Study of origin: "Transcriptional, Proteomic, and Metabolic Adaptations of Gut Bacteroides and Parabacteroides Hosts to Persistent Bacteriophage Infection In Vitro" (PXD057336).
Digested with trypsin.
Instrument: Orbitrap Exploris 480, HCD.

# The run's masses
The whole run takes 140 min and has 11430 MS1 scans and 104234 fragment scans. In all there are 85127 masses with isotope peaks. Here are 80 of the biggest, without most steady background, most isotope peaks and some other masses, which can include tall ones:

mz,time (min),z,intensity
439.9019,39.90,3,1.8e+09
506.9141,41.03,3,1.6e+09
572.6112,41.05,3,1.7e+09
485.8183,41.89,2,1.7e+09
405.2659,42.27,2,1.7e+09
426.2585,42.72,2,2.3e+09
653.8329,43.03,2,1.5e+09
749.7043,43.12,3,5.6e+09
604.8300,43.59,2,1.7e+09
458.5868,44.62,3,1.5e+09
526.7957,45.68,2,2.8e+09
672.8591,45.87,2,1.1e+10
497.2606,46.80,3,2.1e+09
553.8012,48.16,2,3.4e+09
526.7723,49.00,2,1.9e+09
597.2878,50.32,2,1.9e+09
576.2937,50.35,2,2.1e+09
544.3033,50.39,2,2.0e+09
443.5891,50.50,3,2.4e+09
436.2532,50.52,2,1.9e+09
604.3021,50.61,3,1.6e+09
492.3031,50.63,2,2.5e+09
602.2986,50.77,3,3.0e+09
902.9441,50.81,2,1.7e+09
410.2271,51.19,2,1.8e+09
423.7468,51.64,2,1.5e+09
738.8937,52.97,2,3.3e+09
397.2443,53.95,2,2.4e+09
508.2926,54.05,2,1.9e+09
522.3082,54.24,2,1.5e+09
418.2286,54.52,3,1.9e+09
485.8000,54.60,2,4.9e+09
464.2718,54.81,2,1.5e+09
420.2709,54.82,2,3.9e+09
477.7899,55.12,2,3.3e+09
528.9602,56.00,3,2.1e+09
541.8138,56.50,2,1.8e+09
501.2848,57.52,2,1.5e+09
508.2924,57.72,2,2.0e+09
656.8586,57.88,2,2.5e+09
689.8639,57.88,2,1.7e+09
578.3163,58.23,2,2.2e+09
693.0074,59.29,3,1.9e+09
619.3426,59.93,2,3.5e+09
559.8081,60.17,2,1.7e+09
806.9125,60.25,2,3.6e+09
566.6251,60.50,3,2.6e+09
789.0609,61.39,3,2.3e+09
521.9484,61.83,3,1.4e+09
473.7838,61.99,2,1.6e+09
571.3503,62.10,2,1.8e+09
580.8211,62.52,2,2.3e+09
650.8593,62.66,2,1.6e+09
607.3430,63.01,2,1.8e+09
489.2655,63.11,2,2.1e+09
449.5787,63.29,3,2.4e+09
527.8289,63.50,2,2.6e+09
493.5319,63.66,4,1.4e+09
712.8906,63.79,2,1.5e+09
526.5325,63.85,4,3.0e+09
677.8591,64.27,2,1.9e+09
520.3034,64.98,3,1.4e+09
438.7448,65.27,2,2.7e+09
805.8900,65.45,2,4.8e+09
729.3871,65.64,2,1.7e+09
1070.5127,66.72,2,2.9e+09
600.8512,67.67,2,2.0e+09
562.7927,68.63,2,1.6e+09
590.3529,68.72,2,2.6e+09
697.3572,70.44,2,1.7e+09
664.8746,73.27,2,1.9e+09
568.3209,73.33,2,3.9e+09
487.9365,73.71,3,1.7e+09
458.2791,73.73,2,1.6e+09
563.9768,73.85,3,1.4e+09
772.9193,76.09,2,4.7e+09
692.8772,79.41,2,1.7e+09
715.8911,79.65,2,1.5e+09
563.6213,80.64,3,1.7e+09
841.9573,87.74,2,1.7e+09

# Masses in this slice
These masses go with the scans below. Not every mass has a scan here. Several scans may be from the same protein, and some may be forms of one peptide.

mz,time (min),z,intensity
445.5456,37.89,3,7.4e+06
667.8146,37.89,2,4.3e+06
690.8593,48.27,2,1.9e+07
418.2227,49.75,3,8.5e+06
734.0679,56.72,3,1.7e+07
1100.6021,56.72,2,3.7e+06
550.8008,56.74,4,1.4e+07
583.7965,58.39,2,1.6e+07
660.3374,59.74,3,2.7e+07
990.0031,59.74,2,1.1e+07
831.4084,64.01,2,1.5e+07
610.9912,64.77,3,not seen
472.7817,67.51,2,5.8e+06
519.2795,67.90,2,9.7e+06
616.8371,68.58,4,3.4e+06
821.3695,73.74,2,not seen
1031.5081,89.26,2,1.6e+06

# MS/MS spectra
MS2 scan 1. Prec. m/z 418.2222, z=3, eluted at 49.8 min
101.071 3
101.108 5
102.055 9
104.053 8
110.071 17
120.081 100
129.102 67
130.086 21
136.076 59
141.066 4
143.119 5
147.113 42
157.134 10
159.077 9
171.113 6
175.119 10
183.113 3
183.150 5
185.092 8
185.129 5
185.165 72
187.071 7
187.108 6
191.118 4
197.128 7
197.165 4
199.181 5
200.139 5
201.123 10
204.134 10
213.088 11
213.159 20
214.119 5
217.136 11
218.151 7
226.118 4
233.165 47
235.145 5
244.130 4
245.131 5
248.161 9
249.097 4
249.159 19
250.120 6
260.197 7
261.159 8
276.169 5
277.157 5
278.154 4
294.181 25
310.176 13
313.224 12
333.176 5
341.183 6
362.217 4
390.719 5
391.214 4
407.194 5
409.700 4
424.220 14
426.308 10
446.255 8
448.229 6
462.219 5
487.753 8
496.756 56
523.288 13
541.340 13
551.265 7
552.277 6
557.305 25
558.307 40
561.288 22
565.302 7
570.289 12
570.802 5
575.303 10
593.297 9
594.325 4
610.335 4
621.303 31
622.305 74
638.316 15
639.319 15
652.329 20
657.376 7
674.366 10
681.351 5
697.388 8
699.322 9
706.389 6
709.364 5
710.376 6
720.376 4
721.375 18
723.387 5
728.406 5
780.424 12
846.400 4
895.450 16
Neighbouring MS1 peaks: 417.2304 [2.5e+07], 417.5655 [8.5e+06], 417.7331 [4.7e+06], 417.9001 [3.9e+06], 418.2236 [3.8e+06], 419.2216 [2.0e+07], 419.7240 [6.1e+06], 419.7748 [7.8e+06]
Call: IFPDKSAAEFK
ID confidence: 0.99
From: PASTA domain-containing protein (DWX27_02300, A0A415MY39, Bacteroides intestinalis)
Peak annotations:
mz,ion
147.113,y1
294.181,y2
565.302,y5
652.329,y6
780.424,y7
390.719,y7++
895.450,y8
448.229,y8++
496.756,y9++
570.289,y10++
261.159,b2
129.102,y1-H2O
130.086,y1-NH3
276.169,y2-H2O
277.157,y2-NH3
487.753,y9-H2O++
561.288,y10-H2O++
233.165,a2
341.183,internal-PDK
101.108,imm K
102.055,imm E
120.081,imm F

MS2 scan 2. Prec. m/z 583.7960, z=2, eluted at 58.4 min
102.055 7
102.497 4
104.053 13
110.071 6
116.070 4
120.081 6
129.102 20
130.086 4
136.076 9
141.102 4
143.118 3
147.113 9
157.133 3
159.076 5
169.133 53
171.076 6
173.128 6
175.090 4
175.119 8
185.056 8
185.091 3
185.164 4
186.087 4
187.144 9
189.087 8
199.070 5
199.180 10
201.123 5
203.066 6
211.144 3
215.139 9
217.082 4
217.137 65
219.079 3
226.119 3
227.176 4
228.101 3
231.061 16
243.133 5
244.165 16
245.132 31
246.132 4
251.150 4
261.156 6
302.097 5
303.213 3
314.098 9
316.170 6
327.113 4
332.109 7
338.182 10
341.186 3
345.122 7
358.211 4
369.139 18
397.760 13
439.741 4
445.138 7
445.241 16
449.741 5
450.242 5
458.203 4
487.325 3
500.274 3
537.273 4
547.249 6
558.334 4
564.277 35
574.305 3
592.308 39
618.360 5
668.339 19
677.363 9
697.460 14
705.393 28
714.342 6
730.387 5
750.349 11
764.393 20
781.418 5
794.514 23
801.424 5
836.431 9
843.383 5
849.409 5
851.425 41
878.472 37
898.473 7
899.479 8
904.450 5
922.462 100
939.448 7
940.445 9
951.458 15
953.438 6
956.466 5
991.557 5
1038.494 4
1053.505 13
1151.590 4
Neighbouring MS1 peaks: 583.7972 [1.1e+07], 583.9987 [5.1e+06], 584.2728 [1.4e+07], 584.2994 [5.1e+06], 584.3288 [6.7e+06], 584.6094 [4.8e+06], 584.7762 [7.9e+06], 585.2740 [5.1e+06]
Call: LMASSLPEYR
ID confidence: 0.99
From: PASTA domain-containing protein (DWX27_02300, A0A415MY39, Bacteroides intestinalis)
Peak annotations:
mz,ion
175.119,y1
338.182,y2
564.277,y4
677.363,y5
764.393,y6
851.425,y7
922.462,y8
1053.505,y9
245.132,b2
316.170,b3
547.249,y4-NH3
904.450,y8-H2O
217.137,a2
102.055,imm E
104.053,imm M
136.076,imm Y
Probably mixed in: ESDMLFSNPK [z=2] - y1 147.113, b2 217.082, y2 244.165, b3 332.109, y3 358.211, y4 445.241, y5 592.308, y6 705.393, y7 836.431, y8 951.458, y9 1038.494

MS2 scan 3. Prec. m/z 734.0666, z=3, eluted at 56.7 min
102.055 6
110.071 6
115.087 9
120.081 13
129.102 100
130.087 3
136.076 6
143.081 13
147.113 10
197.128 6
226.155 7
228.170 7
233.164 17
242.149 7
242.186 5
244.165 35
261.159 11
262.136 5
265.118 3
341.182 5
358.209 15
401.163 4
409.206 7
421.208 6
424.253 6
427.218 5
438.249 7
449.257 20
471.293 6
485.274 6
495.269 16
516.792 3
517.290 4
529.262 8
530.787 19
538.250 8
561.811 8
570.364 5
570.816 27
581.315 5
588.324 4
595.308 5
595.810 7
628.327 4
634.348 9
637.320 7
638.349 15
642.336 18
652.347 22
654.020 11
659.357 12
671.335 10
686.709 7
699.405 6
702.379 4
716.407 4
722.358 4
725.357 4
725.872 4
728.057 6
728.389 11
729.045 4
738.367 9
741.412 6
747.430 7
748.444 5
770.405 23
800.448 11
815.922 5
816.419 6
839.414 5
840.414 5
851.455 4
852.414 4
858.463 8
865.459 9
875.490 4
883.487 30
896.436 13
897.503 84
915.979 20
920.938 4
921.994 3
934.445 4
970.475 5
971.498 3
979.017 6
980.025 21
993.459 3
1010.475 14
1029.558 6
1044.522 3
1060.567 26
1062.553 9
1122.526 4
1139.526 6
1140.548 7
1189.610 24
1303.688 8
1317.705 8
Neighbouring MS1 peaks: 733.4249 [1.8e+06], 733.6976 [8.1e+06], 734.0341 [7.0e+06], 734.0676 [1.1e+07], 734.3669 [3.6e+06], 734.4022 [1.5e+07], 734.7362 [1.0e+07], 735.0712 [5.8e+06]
Call: AAVKDGEVIKEYPTEVINPK
ID confidence: 0.99
From: PASTA domain-containing protein (DWX27_02300, A0A415MY39, Bacteroides intestinalis)
Peak annotations:
mz,ion
147.113,y1
244.165,y2
358.209,y3
471.293,y4
570.364,y5
699.405,y6
800.448,y7
897.503,y8
449.257,y8++
1060.567,y9
530.787,y9++
1189.610,y10
595.308,y10++
1317.705,y11
659.357,y11++
858.463,y15++
915.979,y16++
980.025,y17++
1029.558,y18++
686.709,y18+++
143.081,b2
242.149,b3
485.274,b5
671.335,b7
770.405,b8
883.487,b9
570.816,b11++
1303.688,b12
652.347,b12++
815.922,b15++
865.459,b16++
921.994,b17++
979.017,b18++
129.102,y1-H2O
130.087,y1-NH3
226.155,y2-H2O
341.182,y3-NH3
561.811,b11-H2O++
115.087,a2
728.057,parent-H2O+++
728.389,parent-NH3+++
228.170,internal-VK
242.186,internal-IK
421.208,internal-KEY
424.253,internal-VINP
427.218,internal-PTEV
102.055,imm E
136.076,imm Y
816.419,b15++ iso1
Probably mixed in: LFVHHIQNAENGTTVEFDK [z=3] - b2 261.159, y3 409.206, y4 538.250, b5 634.348, y5 637.320, y6 738.367, b6 747.430, y7 839.414, b7 875.490, y8 896.436, y9 1010.475, y10 1139.526

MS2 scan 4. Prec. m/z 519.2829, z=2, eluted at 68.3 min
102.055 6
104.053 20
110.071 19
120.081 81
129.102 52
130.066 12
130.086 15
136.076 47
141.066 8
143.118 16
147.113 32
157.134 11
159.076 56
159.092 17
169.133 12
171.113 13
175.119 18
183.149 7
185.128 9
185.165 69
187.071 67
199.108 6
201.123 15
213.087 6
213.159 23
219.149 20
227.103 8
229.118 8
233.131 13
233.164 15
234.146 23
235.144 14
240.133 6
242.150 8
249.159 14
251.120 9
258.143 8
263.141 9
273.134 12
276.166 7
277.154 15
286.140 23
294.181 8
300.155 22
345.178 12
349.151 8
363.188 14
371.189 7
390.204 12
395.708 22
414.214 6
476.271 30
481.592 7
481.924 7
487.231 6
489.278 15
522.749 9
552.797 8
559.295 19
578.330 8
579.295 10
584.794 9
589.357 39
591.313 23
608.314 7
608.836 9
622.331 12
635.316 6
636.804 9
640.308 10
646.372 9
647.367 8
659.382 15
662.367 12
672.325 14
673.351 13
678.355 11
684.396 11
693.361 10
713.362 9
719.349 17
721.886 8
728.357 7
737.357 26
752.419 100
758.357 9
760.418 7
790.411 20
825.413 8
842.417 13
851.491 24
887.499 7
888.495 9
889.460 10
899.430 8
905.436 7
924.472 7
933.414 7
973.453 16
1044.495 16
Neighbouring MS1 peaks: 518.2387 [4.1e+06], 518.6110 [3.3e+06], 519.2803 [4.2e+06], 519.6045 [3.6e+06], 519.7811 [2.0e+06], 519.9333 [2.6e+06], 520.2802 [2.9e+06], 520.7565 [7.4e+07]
Call: DAVYLLESK
ID confidence: 0.90
From: PASTA domain-containing protein (DWX27_02300, A0A415MY39, Bacteroides intestinalis)
Peak annotations:
mz,ion
147.113,y1
234.146,y2
363.188,y3
476.271,y4
589.357,y5
752.419,y6
851.491,y7
187.071,b2
286.140,b3
129.102,y1-H2O
130.086,y1-NH3
345.178,y3-H2O
159.076,a2
258.143,a3
102.055,imm E
136.076,imm Y
Probably mixed in: VLADLAMNHPEAFK [z=3] - b2 213.159, y2 294.181, y5 591.313, y7 842.417, y8 973.453, y9 1044.495

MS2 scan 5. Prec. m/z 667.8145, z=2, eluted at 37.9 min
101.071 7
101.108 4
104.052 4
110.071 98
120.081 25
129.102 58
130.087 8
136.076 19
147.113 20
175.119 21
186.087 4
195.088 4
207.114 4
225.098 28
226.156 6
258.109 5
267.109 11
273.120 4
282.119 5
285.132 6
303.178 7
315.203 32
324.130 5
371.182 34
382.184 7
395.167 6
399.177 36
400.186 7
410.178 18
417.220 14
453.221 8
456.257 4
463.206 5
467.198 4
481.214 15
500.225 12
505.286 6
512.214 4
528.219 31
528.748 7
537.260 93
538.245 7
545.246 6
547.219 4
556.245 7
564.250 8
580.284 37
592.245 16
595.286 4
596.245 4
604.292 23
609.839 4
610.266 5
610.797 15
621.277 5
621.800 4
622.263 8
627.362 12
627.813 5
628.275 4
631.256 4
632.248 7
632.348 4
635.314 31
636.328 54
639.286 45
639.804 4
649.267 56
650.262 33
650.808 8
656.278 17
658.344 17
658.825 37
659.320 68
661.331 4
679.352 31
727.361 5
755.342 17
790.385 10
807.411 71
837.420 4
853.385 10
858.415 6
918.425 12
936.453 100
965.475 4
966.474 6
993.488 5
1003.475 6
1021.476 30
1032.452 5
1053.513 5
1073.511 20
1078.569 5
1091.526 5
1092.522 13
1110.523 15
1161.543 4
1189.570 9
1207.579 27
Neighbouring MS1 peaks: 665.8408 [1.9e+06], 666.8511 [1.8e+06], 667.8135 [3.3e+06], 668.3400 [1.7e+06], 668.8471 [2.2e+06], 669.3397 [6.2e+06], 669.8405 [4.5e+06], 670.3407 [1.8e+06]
Call: GGFHEQVYNQR
ID confidence: 0.99
From: PASTA domain-containing protein (DWX27_02300, A0A415MY39, Bacteroides intestinalis)
Peak annotations:
mz,ion
175.119,y1
303.178,y2
417.220,y3
580.284,y4
679.352,y5
807.411,y6
936.453,y7
1073.511,y8
537.260,y8++
610.797,y9++
399.177,b4
528.219,b5
656.278,b6
755.342,b7
1032.452,b9
790.385,y6-NH3
528.748,y8-NH3++
371.182,a4
500.225,a5
258.109,internal-EQ
267.109,internal-HE
285.132,internal-FH
395.167,internal-HEQ
101.071,imm Q
110.071,imm H
120.081,imm F
136.076,imm Y
Probably mixed in: KPGSIGAC[Carbamidomethyl]SYPAK [z=2] - y1 147.113, b2 226.156, y3 315.203, y8 853.385, b9 858.415, y9 966.474, b10 1021.476, y11 1110.523, b12 1189.570, y12 1207.579

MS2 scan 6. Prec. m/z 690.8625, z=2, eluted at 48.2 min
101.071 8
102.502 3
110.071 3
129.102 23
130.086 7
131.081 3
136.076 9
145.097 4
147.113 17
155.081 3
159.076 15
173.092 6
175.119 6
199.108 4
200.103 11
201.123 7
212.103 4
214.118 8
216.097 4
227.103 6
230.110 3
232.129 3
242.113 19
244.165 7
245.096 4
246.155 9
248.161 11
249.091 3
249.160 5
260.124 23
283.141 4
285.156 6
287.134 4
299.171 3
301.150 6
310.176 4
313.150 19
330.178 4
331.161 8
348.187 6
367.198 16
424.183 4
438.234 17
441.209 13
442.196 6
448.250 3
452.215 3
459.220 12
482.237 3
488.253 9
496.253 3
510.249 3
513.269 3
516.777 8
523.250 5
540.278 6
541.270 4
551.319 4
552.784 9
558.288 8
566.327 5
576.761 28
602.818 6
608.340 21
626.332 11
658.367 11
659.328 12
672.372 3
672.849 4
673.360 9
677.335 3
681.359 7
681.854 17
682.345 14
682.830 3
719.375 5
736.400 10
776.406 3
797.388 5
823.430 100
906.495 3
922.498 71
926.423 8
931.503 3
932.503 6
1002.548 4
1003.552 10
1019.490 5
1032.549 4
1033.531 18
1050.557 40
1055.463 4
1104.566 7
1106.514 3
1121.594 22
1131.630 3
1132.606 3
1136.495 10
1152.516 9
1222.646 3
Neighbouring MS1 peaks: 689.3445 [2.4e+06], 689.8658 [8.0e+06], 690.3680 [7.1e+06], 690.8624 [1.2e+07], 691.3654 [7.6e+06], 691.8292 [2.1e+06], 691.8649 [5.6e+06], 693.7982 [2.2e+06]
Call: TGTAQVSQGLAGYK
ID confidence: 0.99
From: PASTA domain-containing protein (DWX27_02300, A0A415MY39, Bacteroides intestinalis)
Peak annotations:
mz,ion
147.113,y1
310.176,y2
367.198,y3
438.234,y4
551.319,y5
608.340,y6
736.400,y7
823.430,y8
922.498,y9
1050.557,y10
1121.594,y11
1222.646,y12
159.076,b2
260.124,b3
331.161,b4
459.220,b5
558.288,b6
129.102,y1-H2O
130.086,y1-NH3
719.375,y7-NH3
1032.549,y10-H2O
1033.531,y10-NH3
516.777,y10-H2O++
1104.566,y11-NH3
552.784,y11-NH3++
602.818,y12-H2O++
242.113,b3-H2O
313.150,b4-H2O
441.209,b5-H2O
442.196,b5-NH3
540.278,b6-H2O
131.081,a2
232.129,a3
681.854,parent-H2O++
682.345,parent-NH3++
145.097,internal-TA-CO
155.081,internal-TA-H2O
173.092,internal-TA
200.103,internal-AQ
216.097,internal-SQ
283.141,internal-TAQ-H2O
299.171,internal-AQV
301.150,internal-TAQ
101.071,imm Q
136.076,imm Y
Probably mixed in: EVPEEDTVGYSR [z=2] - y1 175.119, y4 482.237, y8 926.423, y9 1055.463, y10 1152.516

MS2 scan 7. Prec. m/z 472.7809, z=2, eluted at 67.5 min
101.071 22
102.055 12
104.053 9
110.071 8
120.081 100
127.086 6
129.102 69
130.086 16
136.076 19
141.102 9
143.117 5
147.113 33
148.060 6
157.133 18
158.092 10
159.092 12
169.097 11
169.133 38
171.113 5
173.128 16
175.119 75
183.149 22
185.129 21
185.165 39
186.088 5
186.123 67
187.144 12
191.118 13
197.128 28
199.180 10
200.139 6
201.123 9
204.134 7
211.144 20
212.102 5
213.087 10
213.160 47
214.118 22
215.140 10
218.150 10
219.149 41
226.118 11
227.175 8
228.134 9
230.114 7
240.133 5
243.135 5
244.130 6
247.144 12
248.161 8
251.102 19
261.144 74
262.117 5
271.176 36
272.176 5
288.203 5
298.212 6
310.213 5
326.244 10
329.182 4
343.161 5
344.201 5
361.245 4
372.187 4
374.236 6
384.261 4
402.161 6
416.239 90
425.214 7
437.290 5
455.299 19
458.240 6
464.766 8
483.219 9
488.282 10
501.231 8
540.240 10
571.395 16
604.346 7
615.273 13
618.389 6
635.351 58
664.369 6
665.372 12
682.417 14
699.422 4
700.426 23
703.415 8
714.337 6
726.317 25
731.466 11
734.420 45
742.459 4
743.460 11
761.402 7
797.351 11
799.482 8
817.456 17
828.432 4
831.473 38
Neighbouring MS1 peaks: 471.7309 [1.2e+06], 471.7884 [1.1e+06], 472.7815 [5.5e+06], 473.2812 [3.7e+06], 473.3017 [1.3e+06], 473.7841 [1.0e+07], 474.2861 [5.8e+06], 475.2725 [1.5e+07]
Call: LPVFNLNK
ID confidence: 0.99
From: PASTA domain-containing protein (DWX27_02300, A0A415MY39, Bacteroides intestinalis)
Peak annotations:
mz,ion
147.113,y1
374.236,y3
488.282,y4
635.351,y5
734.420,y6
831.473,y7
416.239,y7++
211.144,b2
310.213,b3
129.102,y1-H2O
130.086,y1-NH3
244.130,y2-NH3
183.149,a2
458.240,internal-PVFN
120.081,imm F

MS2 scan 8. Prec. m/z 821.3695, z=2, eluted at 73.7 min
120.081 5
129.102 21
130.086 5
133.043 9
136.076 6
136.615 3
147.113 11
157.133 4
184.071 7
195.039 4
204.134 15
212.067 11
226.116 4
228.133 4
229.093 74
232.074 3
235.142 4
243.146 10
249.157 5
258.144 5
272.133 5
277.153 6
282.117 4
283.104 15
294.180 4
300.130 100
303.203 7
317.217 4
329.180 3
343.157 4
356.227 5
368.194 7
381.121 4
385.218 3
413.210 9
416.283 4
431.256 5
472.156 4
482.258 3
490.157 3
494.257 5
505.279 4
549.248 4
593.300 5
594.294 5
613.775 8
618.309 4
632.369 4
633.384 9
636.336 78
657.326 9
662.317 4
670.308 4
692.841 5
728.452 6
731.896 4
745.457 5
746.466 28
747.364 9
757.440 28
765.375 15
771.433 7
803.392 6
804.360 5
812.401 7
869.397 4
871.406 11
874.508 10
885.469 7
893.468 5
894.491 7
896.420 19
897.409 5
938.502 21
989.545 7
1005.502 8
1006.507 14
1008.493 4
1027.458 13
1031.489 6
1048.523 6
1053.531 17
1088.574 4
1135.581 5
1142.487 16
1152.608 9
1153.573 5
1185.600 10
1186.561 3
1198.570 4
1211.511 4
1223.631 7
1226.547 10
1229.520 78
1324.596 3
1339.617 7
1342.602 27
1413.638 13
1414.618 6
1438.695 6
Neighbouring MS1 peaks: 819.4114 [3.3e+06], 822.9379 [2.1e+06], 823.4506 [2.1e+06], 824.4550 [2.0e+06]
Call: NNAISDMMEPGSTFK
ID confidence: 0.99
From: PASTA domain-containing protein (DWX27_02300, A0A415MY39, Bacteroides intestinalis)
Peak annotations:
mz,ion
147.113,y1
294.180,y2
482.258,y4
636.336,y6
765.375,y7
896.420,y8
1027.458,y9
1142.487,y10
1229.520,y11
1342.602,y12
1413.638,y13
229.093,b2
300.130,b3
413.210,b4
129.102,y1-H2O
130.086,y1-NH3
277.153,y2-NH3
747.364,y7-H2O
1211.511,y11-H2O
1324.596,y12-H2O
212.067,b2-NH3
282.117,b3-H2O
283.104,b3-NH3
272.133,a3
385.218,a4
120.081,imm F

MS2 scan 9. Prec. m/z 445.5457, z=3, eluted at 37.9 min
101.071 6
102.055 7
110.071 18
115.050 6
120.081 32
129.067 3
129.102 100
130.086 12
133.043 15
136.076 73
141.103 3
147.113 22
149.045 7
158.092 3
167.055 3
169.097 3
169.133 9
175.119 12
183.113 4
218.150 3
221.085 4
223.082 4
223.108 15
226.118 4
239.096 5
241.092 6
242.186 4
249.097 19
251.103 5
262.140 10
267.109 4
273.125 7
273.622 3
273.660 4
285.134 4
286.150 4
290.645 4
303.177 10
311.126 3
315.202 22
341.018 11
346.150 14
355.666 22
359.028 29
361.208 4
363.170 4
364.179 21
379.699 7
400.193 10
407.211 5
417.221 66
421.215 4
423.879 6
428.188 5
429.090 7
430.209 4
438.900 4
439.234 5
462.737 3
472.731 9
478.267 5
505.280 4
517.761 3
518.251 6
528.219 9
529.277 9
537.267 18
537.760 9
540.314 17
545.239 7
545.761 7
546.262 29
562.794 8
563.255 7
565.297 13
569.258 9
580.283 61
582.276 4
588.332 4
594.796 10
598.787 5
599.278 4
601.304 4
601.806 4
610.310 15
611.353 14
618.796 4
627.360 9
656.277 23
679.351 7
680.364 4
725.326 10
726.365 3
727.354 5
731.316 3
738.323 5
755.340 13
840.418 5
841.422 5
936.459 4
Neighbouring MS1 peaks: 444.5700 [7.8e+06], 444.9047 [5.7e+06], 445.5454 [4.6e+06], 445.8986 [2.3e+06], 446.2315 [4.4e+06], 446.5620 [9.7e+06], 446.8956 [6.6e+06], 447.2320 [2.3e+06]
Same neutral mass as scan 5, in a different charge state and at about the same time. The peaks in common include that scan's b6, b7, y1, y2, y3, y4, y5 and y7.
Call: GGFHEQVYNQR
ID confidence: 0.99
From: PASTA domain-containing protein (DWX27_02300, A0A415MY39, Bacteroides intestinalis)
Peak annotations:
mz,ion
175.119,y1
303.177,y2
417.221,y3
580.283,y4
290.645,y4++
679.351,y5
936.459,y7
115.050,b2
528.219,b5
656.277,b6
755.340,b7
158.092,y1-NH3
286.150,y2-NH3
400.193,y3-NH3
563.255,y4-NH3
738.323,b7-NH3
727.354,a7
101.071,imm Q
102.055,imm E
110.071,imm H
120.081,imm F
136.076,imm Y
Probably mixed in: KPGSIGAC[Carbamidomethyl]SYPAK [z=3] - y1 147.113, y2 218.150, y3 315.202, y4 478.267, b6 540.314, y5 565.297, b7 611.353, y6 725.326

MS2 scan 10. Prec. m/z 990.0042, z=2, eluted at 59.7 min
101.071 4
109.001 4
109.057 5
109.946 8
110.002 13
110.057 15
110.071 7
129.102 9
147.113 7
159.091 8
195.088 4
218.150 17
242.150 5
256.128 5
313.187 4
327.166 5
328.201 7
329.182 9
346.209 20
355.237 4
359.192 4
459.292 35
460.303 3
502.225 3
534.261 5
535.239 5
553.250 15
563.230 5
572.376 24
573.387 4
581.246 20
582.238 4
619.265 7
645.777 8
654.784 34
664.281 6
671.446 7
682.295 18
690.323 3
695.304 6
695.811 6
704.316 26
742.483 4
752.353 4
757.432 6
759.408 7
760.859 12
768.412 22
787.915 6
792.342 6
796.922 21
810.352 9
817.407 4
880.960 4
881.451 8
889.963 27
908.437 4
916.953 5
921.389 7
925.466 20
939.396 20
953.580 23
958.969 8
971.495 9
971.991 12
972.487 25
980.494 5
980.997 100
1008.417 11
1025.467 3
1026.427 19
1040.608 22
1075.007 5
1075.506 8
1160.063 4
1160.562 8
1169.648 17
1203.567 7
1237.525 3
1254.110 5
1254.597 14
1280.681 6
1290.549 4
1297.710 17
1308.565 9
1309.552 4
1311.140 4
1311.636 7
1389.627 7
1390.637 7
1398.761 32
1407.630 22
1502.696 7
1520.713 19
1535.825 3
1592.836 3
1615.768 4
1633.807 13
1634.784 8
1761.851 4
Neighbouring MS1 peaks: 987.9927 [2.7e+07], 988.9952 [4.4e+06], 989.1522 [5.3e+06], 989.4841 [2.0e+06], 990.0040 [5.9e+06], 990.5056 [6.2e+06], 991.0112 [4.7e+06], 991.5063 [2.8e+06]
Call: EAWGHTQESPNAVILQAK
ID confidence: 0.99
From: PASTA domain-containing protein (DWX27_02300, A0A415MY39, Bacteroides intestinalis)
Peak annotations:
mz,ion
147.113,y1
218.150,y2
346.209,y3
459.292,y4
572.376,y5
671.446,y6
742.483,y7
953.580,y9
1040.608,y10
1169.648,y11
1297.710,y12
1398.761,y13
1535.825,y14
768.412,y14++
1592.836,y15
796.922,y15++
889.963,y16++
581.246,b5
682.295,b6
810.352,b7
939.396,b8
1026.427,b9
1237.525,b11
619.265,b11++
1308.565,b12
654.784,b12++
1407.630,b13
704.316,b13++
1520.713,b14
760.859,b14++
1633.807,b15
817.407,b15++
1761.851,b16
916.953,b17++
129.102,y1-H2O
329.182,y3-NH3
1280.681,y12-NH3
759.408,y14-H2O++
787.915,y15-H2O++
880.960,y16-H2O++
881.451,y16-NH3++
563.230,b5-H2O
664.281,b6-H2O
792.342,b7-H2O
921.389,b8-H2O
1008.417,b9-H2O
1290.549,b12-H2O
645.777,b12-H2O++
1389.627,b13-H2O
695.811,b13-NH3++
1502.696,b14-H2O
752.353,b14-NH3++
908.437,b17-NH3++
553.250,a5
980.997,parent-H2O++
195.088,internal-GH
242.150,internal-LQ
313.187,internal-LQA
101.071,imm Q
110.071,imm H
159.091,imm W
1390.637,b13-H2O iso1

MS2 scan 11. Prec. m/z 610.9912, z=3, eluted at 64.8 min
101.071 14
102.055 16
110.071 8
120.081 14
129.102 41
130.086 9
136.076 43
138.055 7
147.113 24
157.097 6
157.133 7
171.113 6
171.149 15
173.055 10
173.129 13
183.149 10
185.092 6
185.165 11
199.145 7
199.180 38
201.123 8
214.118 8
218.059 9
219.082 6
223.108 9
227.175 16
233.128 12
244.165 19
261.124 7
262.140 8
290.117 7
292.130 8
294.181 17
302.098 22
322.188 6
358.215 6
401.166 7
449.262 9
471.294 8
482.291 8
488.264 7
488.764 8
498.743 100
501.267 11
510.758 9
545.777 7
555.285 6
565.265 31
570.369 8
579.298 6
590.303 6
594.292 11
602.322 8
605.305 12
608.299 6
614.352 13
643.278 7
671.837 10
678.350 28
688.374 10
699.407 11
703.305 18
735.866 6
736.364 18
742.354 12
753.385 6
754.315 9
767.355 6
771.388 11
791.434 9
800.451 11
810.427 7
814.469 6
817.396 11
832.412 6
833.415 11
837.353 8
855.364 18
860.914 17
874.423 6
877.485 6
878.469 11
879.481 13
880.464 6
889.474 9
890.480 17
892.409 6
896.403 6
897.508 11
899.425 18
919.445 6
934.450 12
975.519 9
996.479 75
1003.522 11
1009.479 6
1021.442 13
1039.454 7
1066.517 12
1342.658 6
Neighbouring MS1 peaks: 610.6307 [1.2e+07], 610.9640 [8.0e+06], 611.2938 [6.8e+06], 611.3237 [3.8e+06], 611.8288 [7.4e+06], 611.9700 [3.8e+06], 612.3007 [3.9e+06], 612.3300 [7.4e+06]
Compared with scan 3, the neutral mass is about 369.23 Da lighter. Shared peaks include that scan's y2, y3, y4, y5, y6, y7, y8 and y8++. Moved by the same mass: scan 3's b12 to 934.450 (b8 here).
Call: DGEVIKEYPTEVINPK
ID confidence: 0.90
From: PASTA domain-containing protein (DWX27_02300, A0A415MY39, Bacteroides intestinalis)
Peak annotations:
mz,ion
147.113,y1
244.165,y2
358.215,y3
471.294,y4
570.369,y5
699.407,y6
800.451,y7
897.508,y8
449.262,y8++
173.055,b2
302.098,b3
401.166,b4
771.388,b7
934.450,b8
129.102,y1-H2O
130.086,y1-NH3
879.481,y8-H2O
880.464,y8-NH3
753.385,b7-H2O
1342.658,b12-H2O
671.837,b12-H2O++
605.305,parent-NH3+++
102.055,imm E
136.076,imm Y
Probably mixed in: VVEHEC[Carbamidomethyl]TPSILGM[Oxidation]VDK [z=3] - b2 199.145, y2 262.140, y5 565.265, b5 594.292, y6 678.350, b6 754.315, y7 791.434, b7 855.364, y8 878.469, y9 975.519, b9 1039.454

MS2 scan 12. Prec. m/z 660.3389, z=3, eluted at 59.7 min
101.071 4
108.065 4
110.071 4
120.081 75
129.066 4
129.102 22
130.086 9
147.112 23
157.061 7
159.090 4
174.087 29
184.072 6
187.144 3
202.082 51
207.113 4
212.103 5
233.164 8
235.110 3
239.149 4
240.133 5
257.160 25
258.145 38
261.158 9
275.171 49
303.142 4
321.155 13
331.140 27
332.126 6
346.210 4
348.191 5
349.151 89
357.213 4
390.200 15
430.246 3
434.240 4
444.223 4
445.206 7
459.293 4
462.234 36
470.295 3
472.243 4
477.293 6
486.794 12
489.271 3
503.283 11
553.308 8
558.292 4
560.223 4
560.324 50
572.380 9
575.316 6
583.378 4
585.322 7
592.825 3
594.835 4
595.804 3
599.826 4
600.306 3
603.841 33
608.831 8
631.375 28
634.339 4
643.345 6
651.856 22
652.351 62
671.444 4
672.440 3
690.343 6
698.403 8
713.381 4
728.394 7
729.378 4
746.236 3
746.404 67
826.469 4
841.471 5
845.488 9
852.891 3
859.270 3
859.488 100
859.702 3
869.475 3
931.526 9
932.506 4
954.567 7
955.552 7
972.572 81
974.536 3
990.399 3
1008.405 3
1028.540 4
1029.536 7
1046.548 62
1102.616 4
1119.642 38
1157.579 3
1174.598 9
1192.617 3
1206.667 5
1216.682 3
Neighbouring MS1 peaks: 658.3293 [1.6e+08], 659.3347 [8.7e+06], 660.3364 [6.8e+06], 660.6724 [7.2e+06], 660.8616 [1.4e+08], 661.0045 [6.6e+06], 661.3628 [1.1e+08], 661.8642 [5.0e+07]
Call: EAWGHTQESPNAVILAQK
ID confidence: 0.60
Next best: EAWGHTQESPNAVILQAK 0.15
Peak annotations, taking the likeliest candidate:
mz,ion
147.112,y1
275.171,y2
346.210,y3
459.293,y4
572.380,y5
671.444,y6
477.293,y9++
585.322,y11++
129.102,y1-H2O
130.086,y1-NH3
257.160,y2-H2O
258.145,y2-NH3
1008.405,b9-H2O
101.071,imm Q
110.071,imm H
159.090,imm W
Probably mixed in: NSFLLDKIDQK [z=2] - b2 202.082, b3 349.151, y3 390.200, b4 462.234, y4 503.283, b5 575.316, y5 631.375, b6 690.343, y6 746.404, y7 859.488, b8 931.526, y8 972.572, b9 1046.548, y9 1119.642, y10 1206.667

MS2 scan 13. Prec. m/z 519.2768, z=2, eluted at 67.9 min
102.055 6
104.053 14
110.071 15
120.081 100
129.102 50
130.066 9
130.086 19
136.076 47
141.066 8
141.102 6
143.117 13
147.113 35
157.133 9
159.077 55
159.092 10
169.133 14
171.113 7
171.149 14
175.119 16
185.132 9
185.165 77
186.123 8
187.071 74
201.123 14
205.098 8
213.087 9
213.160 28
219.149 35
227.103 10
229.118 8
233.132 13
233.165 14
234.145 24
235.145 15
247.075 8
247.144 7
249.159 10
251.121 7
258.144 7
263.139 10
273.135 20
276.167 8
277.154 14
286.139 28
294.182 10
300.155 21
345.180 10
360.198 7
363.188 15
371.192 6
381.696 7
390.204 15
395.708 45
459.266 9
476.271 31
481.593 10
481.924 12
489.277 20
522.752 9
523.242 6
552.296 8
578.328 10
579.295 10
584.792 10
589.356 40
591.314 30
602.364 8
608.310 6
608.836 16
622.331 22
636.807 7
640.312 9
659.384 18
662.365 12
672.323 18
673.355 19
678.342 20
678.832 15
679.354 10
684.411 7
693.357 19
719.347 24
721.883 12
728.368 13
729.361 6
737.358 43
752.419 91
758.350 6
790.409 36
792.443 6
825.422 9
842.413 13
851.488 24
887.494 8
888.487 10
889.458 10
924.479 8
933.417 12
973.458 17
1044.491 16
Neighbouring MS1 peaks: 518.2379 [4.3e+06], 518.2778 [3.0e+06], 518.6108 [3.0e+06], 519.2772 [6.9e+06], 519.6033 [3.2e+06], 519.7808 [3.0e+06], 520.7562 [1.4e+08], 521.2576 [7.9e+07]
Same precursor as scan 4 and at about the same time. The peaks in common include scan 4's b3, y1, y2, y3, y4, y5, y6 and y7.
Call: DAVYLLESK
ID confidence: 0.90
From: PASTA domain-containing protein (DWX27_02300, A0A415MY39, Bacteroides intestinalis)
Peak annotations:
mz,ion
147.113,y1
234.145,y2
363.188,y3
476.271,y4
589.356,y5
752.419,y6
851.488,y7
187.071,b2
286.139,b3
129.102,y1-H2O
130.086,y1-NH3
345.180,y3-H2O
159.077,a2
258.144,a3
102.055,imm E
136.076,imm Y
Probably mixed in: VLADLAMNHPEAFK [z=3] - b2 213.160, y2 294.182, y5 591.314, y6 728.368, y7 842.413, y8 973.458, y9 1044.491

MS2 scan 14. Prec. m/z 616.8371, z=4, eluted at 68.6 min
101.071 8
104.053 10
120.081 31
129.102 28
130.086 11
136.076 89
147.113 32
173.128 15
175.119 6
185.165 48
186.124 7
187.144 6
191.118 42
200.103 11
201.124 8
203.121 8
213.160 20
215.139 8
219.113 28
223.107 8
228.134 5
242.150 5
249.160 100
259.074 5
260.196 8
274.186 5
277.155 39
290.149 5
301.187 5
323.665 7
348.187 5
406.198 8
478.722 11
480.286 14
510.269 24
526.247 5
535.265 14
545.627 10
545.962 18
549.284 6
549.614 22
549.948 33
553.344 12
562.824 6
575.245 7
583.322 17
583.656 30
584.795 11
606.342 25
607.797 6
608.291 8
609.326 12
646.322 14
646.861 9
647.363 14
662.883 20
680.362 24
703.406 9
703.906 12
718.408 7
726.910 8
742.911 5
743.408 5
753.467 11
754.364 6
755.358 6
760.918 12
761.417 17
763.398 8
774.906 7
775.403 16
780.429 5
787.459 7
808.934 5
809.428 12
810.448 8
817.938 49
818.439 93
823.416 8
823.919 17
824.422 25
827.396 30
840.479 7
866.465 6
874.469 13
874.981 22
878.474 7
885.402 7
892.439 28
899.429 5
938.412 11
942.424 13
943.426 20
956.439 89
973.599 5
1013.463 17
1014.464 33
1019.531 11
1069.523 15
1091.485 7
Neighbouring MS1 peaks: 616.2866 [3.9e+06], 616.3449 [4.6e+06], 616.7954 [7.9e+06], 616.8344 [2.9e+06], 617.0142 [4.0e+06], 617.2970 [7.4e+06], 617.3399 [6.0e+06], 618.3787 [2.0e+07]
Call: MSIDQPLNLQISGEGKPNIKGPK
ID confidence: 0.90
From: PASTA domain-containing protein (DWX27_02300, A0A415MY39, Bacteroides intestinalis)
Peak annotations:
mz,ion
147.113,y1
301.187,y3
753.467,y7
562.824,y11++
606.342,y12++
662.883,y13++
726.910,y14++
840.479,y16++
575.245,b5
899.429,b8
129.102,y1-H2O
130.086,y1-NH3
101.071,imm Q
104.053,imm M
Probably mixed in: YLEM[Oxidation]AEGYIK [z=2] - y2 260.196, b2 277.155, b3 406.198, y5 609.326, y6 680.362, y7 827.396, y8 956.439, y9 1069.523

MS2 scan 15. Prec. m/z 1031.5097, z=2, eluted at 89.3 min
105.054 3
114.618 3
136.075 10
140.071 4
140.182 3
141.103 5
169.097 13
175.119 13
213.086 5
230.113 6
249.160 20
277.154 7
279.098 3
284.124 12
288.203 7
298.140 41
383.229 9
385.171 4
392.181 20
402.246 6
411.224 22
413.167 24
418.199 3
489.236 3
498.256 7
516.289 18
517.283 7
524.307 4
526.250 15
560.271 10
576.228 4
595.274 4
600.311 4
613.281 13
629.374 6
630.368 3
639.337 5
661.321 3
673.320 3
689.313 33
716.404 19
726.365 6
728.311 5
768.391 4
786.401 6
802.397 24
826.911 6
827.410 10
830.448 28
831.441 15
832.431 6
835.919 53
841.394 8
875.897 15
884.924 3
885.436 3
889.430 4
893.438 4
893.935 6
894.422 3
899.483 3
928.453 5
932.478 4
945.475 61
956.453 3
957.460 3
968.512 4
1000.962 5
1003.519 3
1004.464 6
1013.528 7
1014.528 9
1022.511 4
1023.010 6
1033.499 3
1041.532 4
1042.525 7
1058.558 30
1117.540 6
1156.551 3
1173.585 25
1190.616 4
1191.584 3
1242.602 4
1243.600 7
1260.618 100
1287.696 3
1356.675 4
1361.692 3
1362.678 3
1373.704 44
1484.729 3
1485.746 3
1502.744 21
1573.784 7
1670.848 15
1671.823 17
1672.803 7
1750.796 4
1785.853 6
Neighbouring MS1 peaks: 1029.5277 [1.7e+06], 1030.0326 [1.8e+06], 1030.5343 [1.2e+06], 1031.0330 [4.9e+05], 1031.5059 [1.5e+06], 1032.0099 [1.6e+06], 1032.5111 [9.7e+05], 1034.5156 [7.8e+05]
Call: unassigned

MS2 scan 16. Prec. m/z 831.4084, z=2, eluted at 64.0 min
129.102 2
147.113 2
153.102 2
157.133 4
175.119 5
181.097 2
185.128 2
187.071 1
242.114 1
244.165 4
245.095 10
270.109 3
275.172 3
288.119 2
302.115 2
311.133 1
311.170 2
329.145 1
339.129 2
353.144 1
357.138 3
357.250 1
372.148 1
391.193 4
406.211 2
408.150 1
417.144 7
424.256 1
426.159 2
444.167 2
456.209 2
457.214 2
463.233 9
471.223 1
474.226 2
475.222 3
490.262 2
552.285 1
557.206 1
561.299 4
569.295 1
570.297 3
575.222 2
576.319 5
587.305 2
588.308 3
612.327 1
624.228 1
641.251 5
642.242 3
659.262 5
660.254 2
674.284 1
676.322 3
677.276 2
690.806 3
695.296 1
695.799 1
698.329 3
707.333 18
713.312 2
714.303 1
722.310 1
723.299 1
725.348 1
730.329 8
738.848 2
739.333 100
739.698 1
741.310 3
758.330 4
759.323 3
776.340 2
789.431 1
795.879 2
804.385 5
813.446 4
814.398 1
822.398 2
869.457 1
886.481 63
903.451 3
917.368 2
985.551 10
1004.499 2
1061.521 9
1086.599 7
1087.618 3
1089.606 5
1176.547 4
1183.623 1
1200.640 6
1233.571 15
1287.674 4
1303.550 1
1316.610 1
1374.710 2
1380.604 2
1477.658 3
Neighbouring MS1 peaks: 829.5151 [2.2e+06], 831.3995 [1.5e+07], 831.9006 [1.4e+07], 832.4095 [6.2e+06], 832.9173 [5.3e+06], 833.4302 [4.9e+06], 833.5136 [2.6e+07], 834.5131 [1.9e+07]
Call: EGTSSNTVPNVIGMGAK
ID confidence: 0.99
From: PASTA domain-containing protein (DWX27_02300, A0A415MY39, Bacteroides intestinalis)
Peak annotations:
mz,ion
147.113,y1
275.172,y3
406.211,y4
463.233,y5
576.319,y6
789.431,y8
886.481,y9
985.551,y10
1086.599,y11
1200.640,y12
1287.674,y13
1374.710,y14
187.071,b2
288.119,b3
677.276,b7
776.340,b8
129.102,y1-H2O
869.457,y9-NH3
1183.623,y12-NH3
270.109,b3-H2O
357.138,b4-H2O
659.262,b7-H2O
660.254,b7-NH3
758.330,b8-H2O
759.323,b8-NH3
311.170,internal-VPN
424.256,internal-PNVI

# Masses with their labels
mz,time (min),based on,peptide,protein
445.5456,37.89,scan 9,GGFHEQVYNQR,PASTA domain-containing protein (A0A415MY39)
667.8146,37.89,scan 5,GGFHEQVYNQR,PASTA domain-containing protein (A0A415MY39)
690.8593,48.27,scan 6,TGTAQVSQGLAGYK,PASTA domain-containing protein (A0A415MY39)
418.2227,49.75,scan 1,IFPDKSAAEFK,PASTA domain-containing protein (A0A415MY39)
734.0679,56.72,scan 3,AAVKDGEVIKEYPTEVINPK,PASTA domain-containing protein (A0A415MY39)
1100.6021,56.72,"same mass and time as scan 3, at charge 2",AAVKDGEVIKEYPTEVINPK,PASTA domain-containing protein (A0A415MY39)
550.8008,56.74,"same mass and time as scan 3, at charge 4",AAVKDGEVIKEYPTEVINPK,PASTA domain-containing protein (A0A415MY39)
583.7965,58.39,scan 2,LMASSLPEYR,PASTA domain-containing protein (A0A415MY39)
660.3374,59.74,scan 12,EAWGHTQESPNAVILAQK (uncertain),-
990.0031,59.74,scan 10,EAWGHTQESPNAVILQAK,PASTA domain-containing protein (A0A415MY39)
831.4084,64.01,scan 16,EGTSSNTVPNVIGMGAK,PASTA domain-containing protein (A0A415MY39)
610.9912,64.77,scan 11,DGEVIKEYPTEVINPK,PASTA domain-containing protein (A0A415MY39)
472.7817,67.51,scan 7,LPVFNLNK,PASTA domain-containing protein (A0A415MY39)
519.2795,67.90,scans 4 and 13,DAVYLLESK,PASTA domain-containing protein (A0A415MY39)
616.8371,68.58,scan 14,MSIDQPLNLQISGEGKPNIKGPK,PASTA domain-containing protein (A0A415MY39)
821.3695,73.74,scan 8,NNAISDMMEPGSTFK,PASTA domain-containing protein (A0A415MY39)
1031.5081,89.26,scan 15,unknown,-

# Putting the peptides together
- Scans 1, 2, 3, 4, 5, 6, 7, 8, 9, 10, 11, 13, 14 and 16: 12 peptides of PASTA domain-containing protein (DWX27_02300, A0A415MY39, Bacteroides intestinalis). These scans cover residues 61-70, 100-110, 142-149, 152-162, 286-300, 382-404, 450-469, 506-519 and 623-666 of its 700 residues.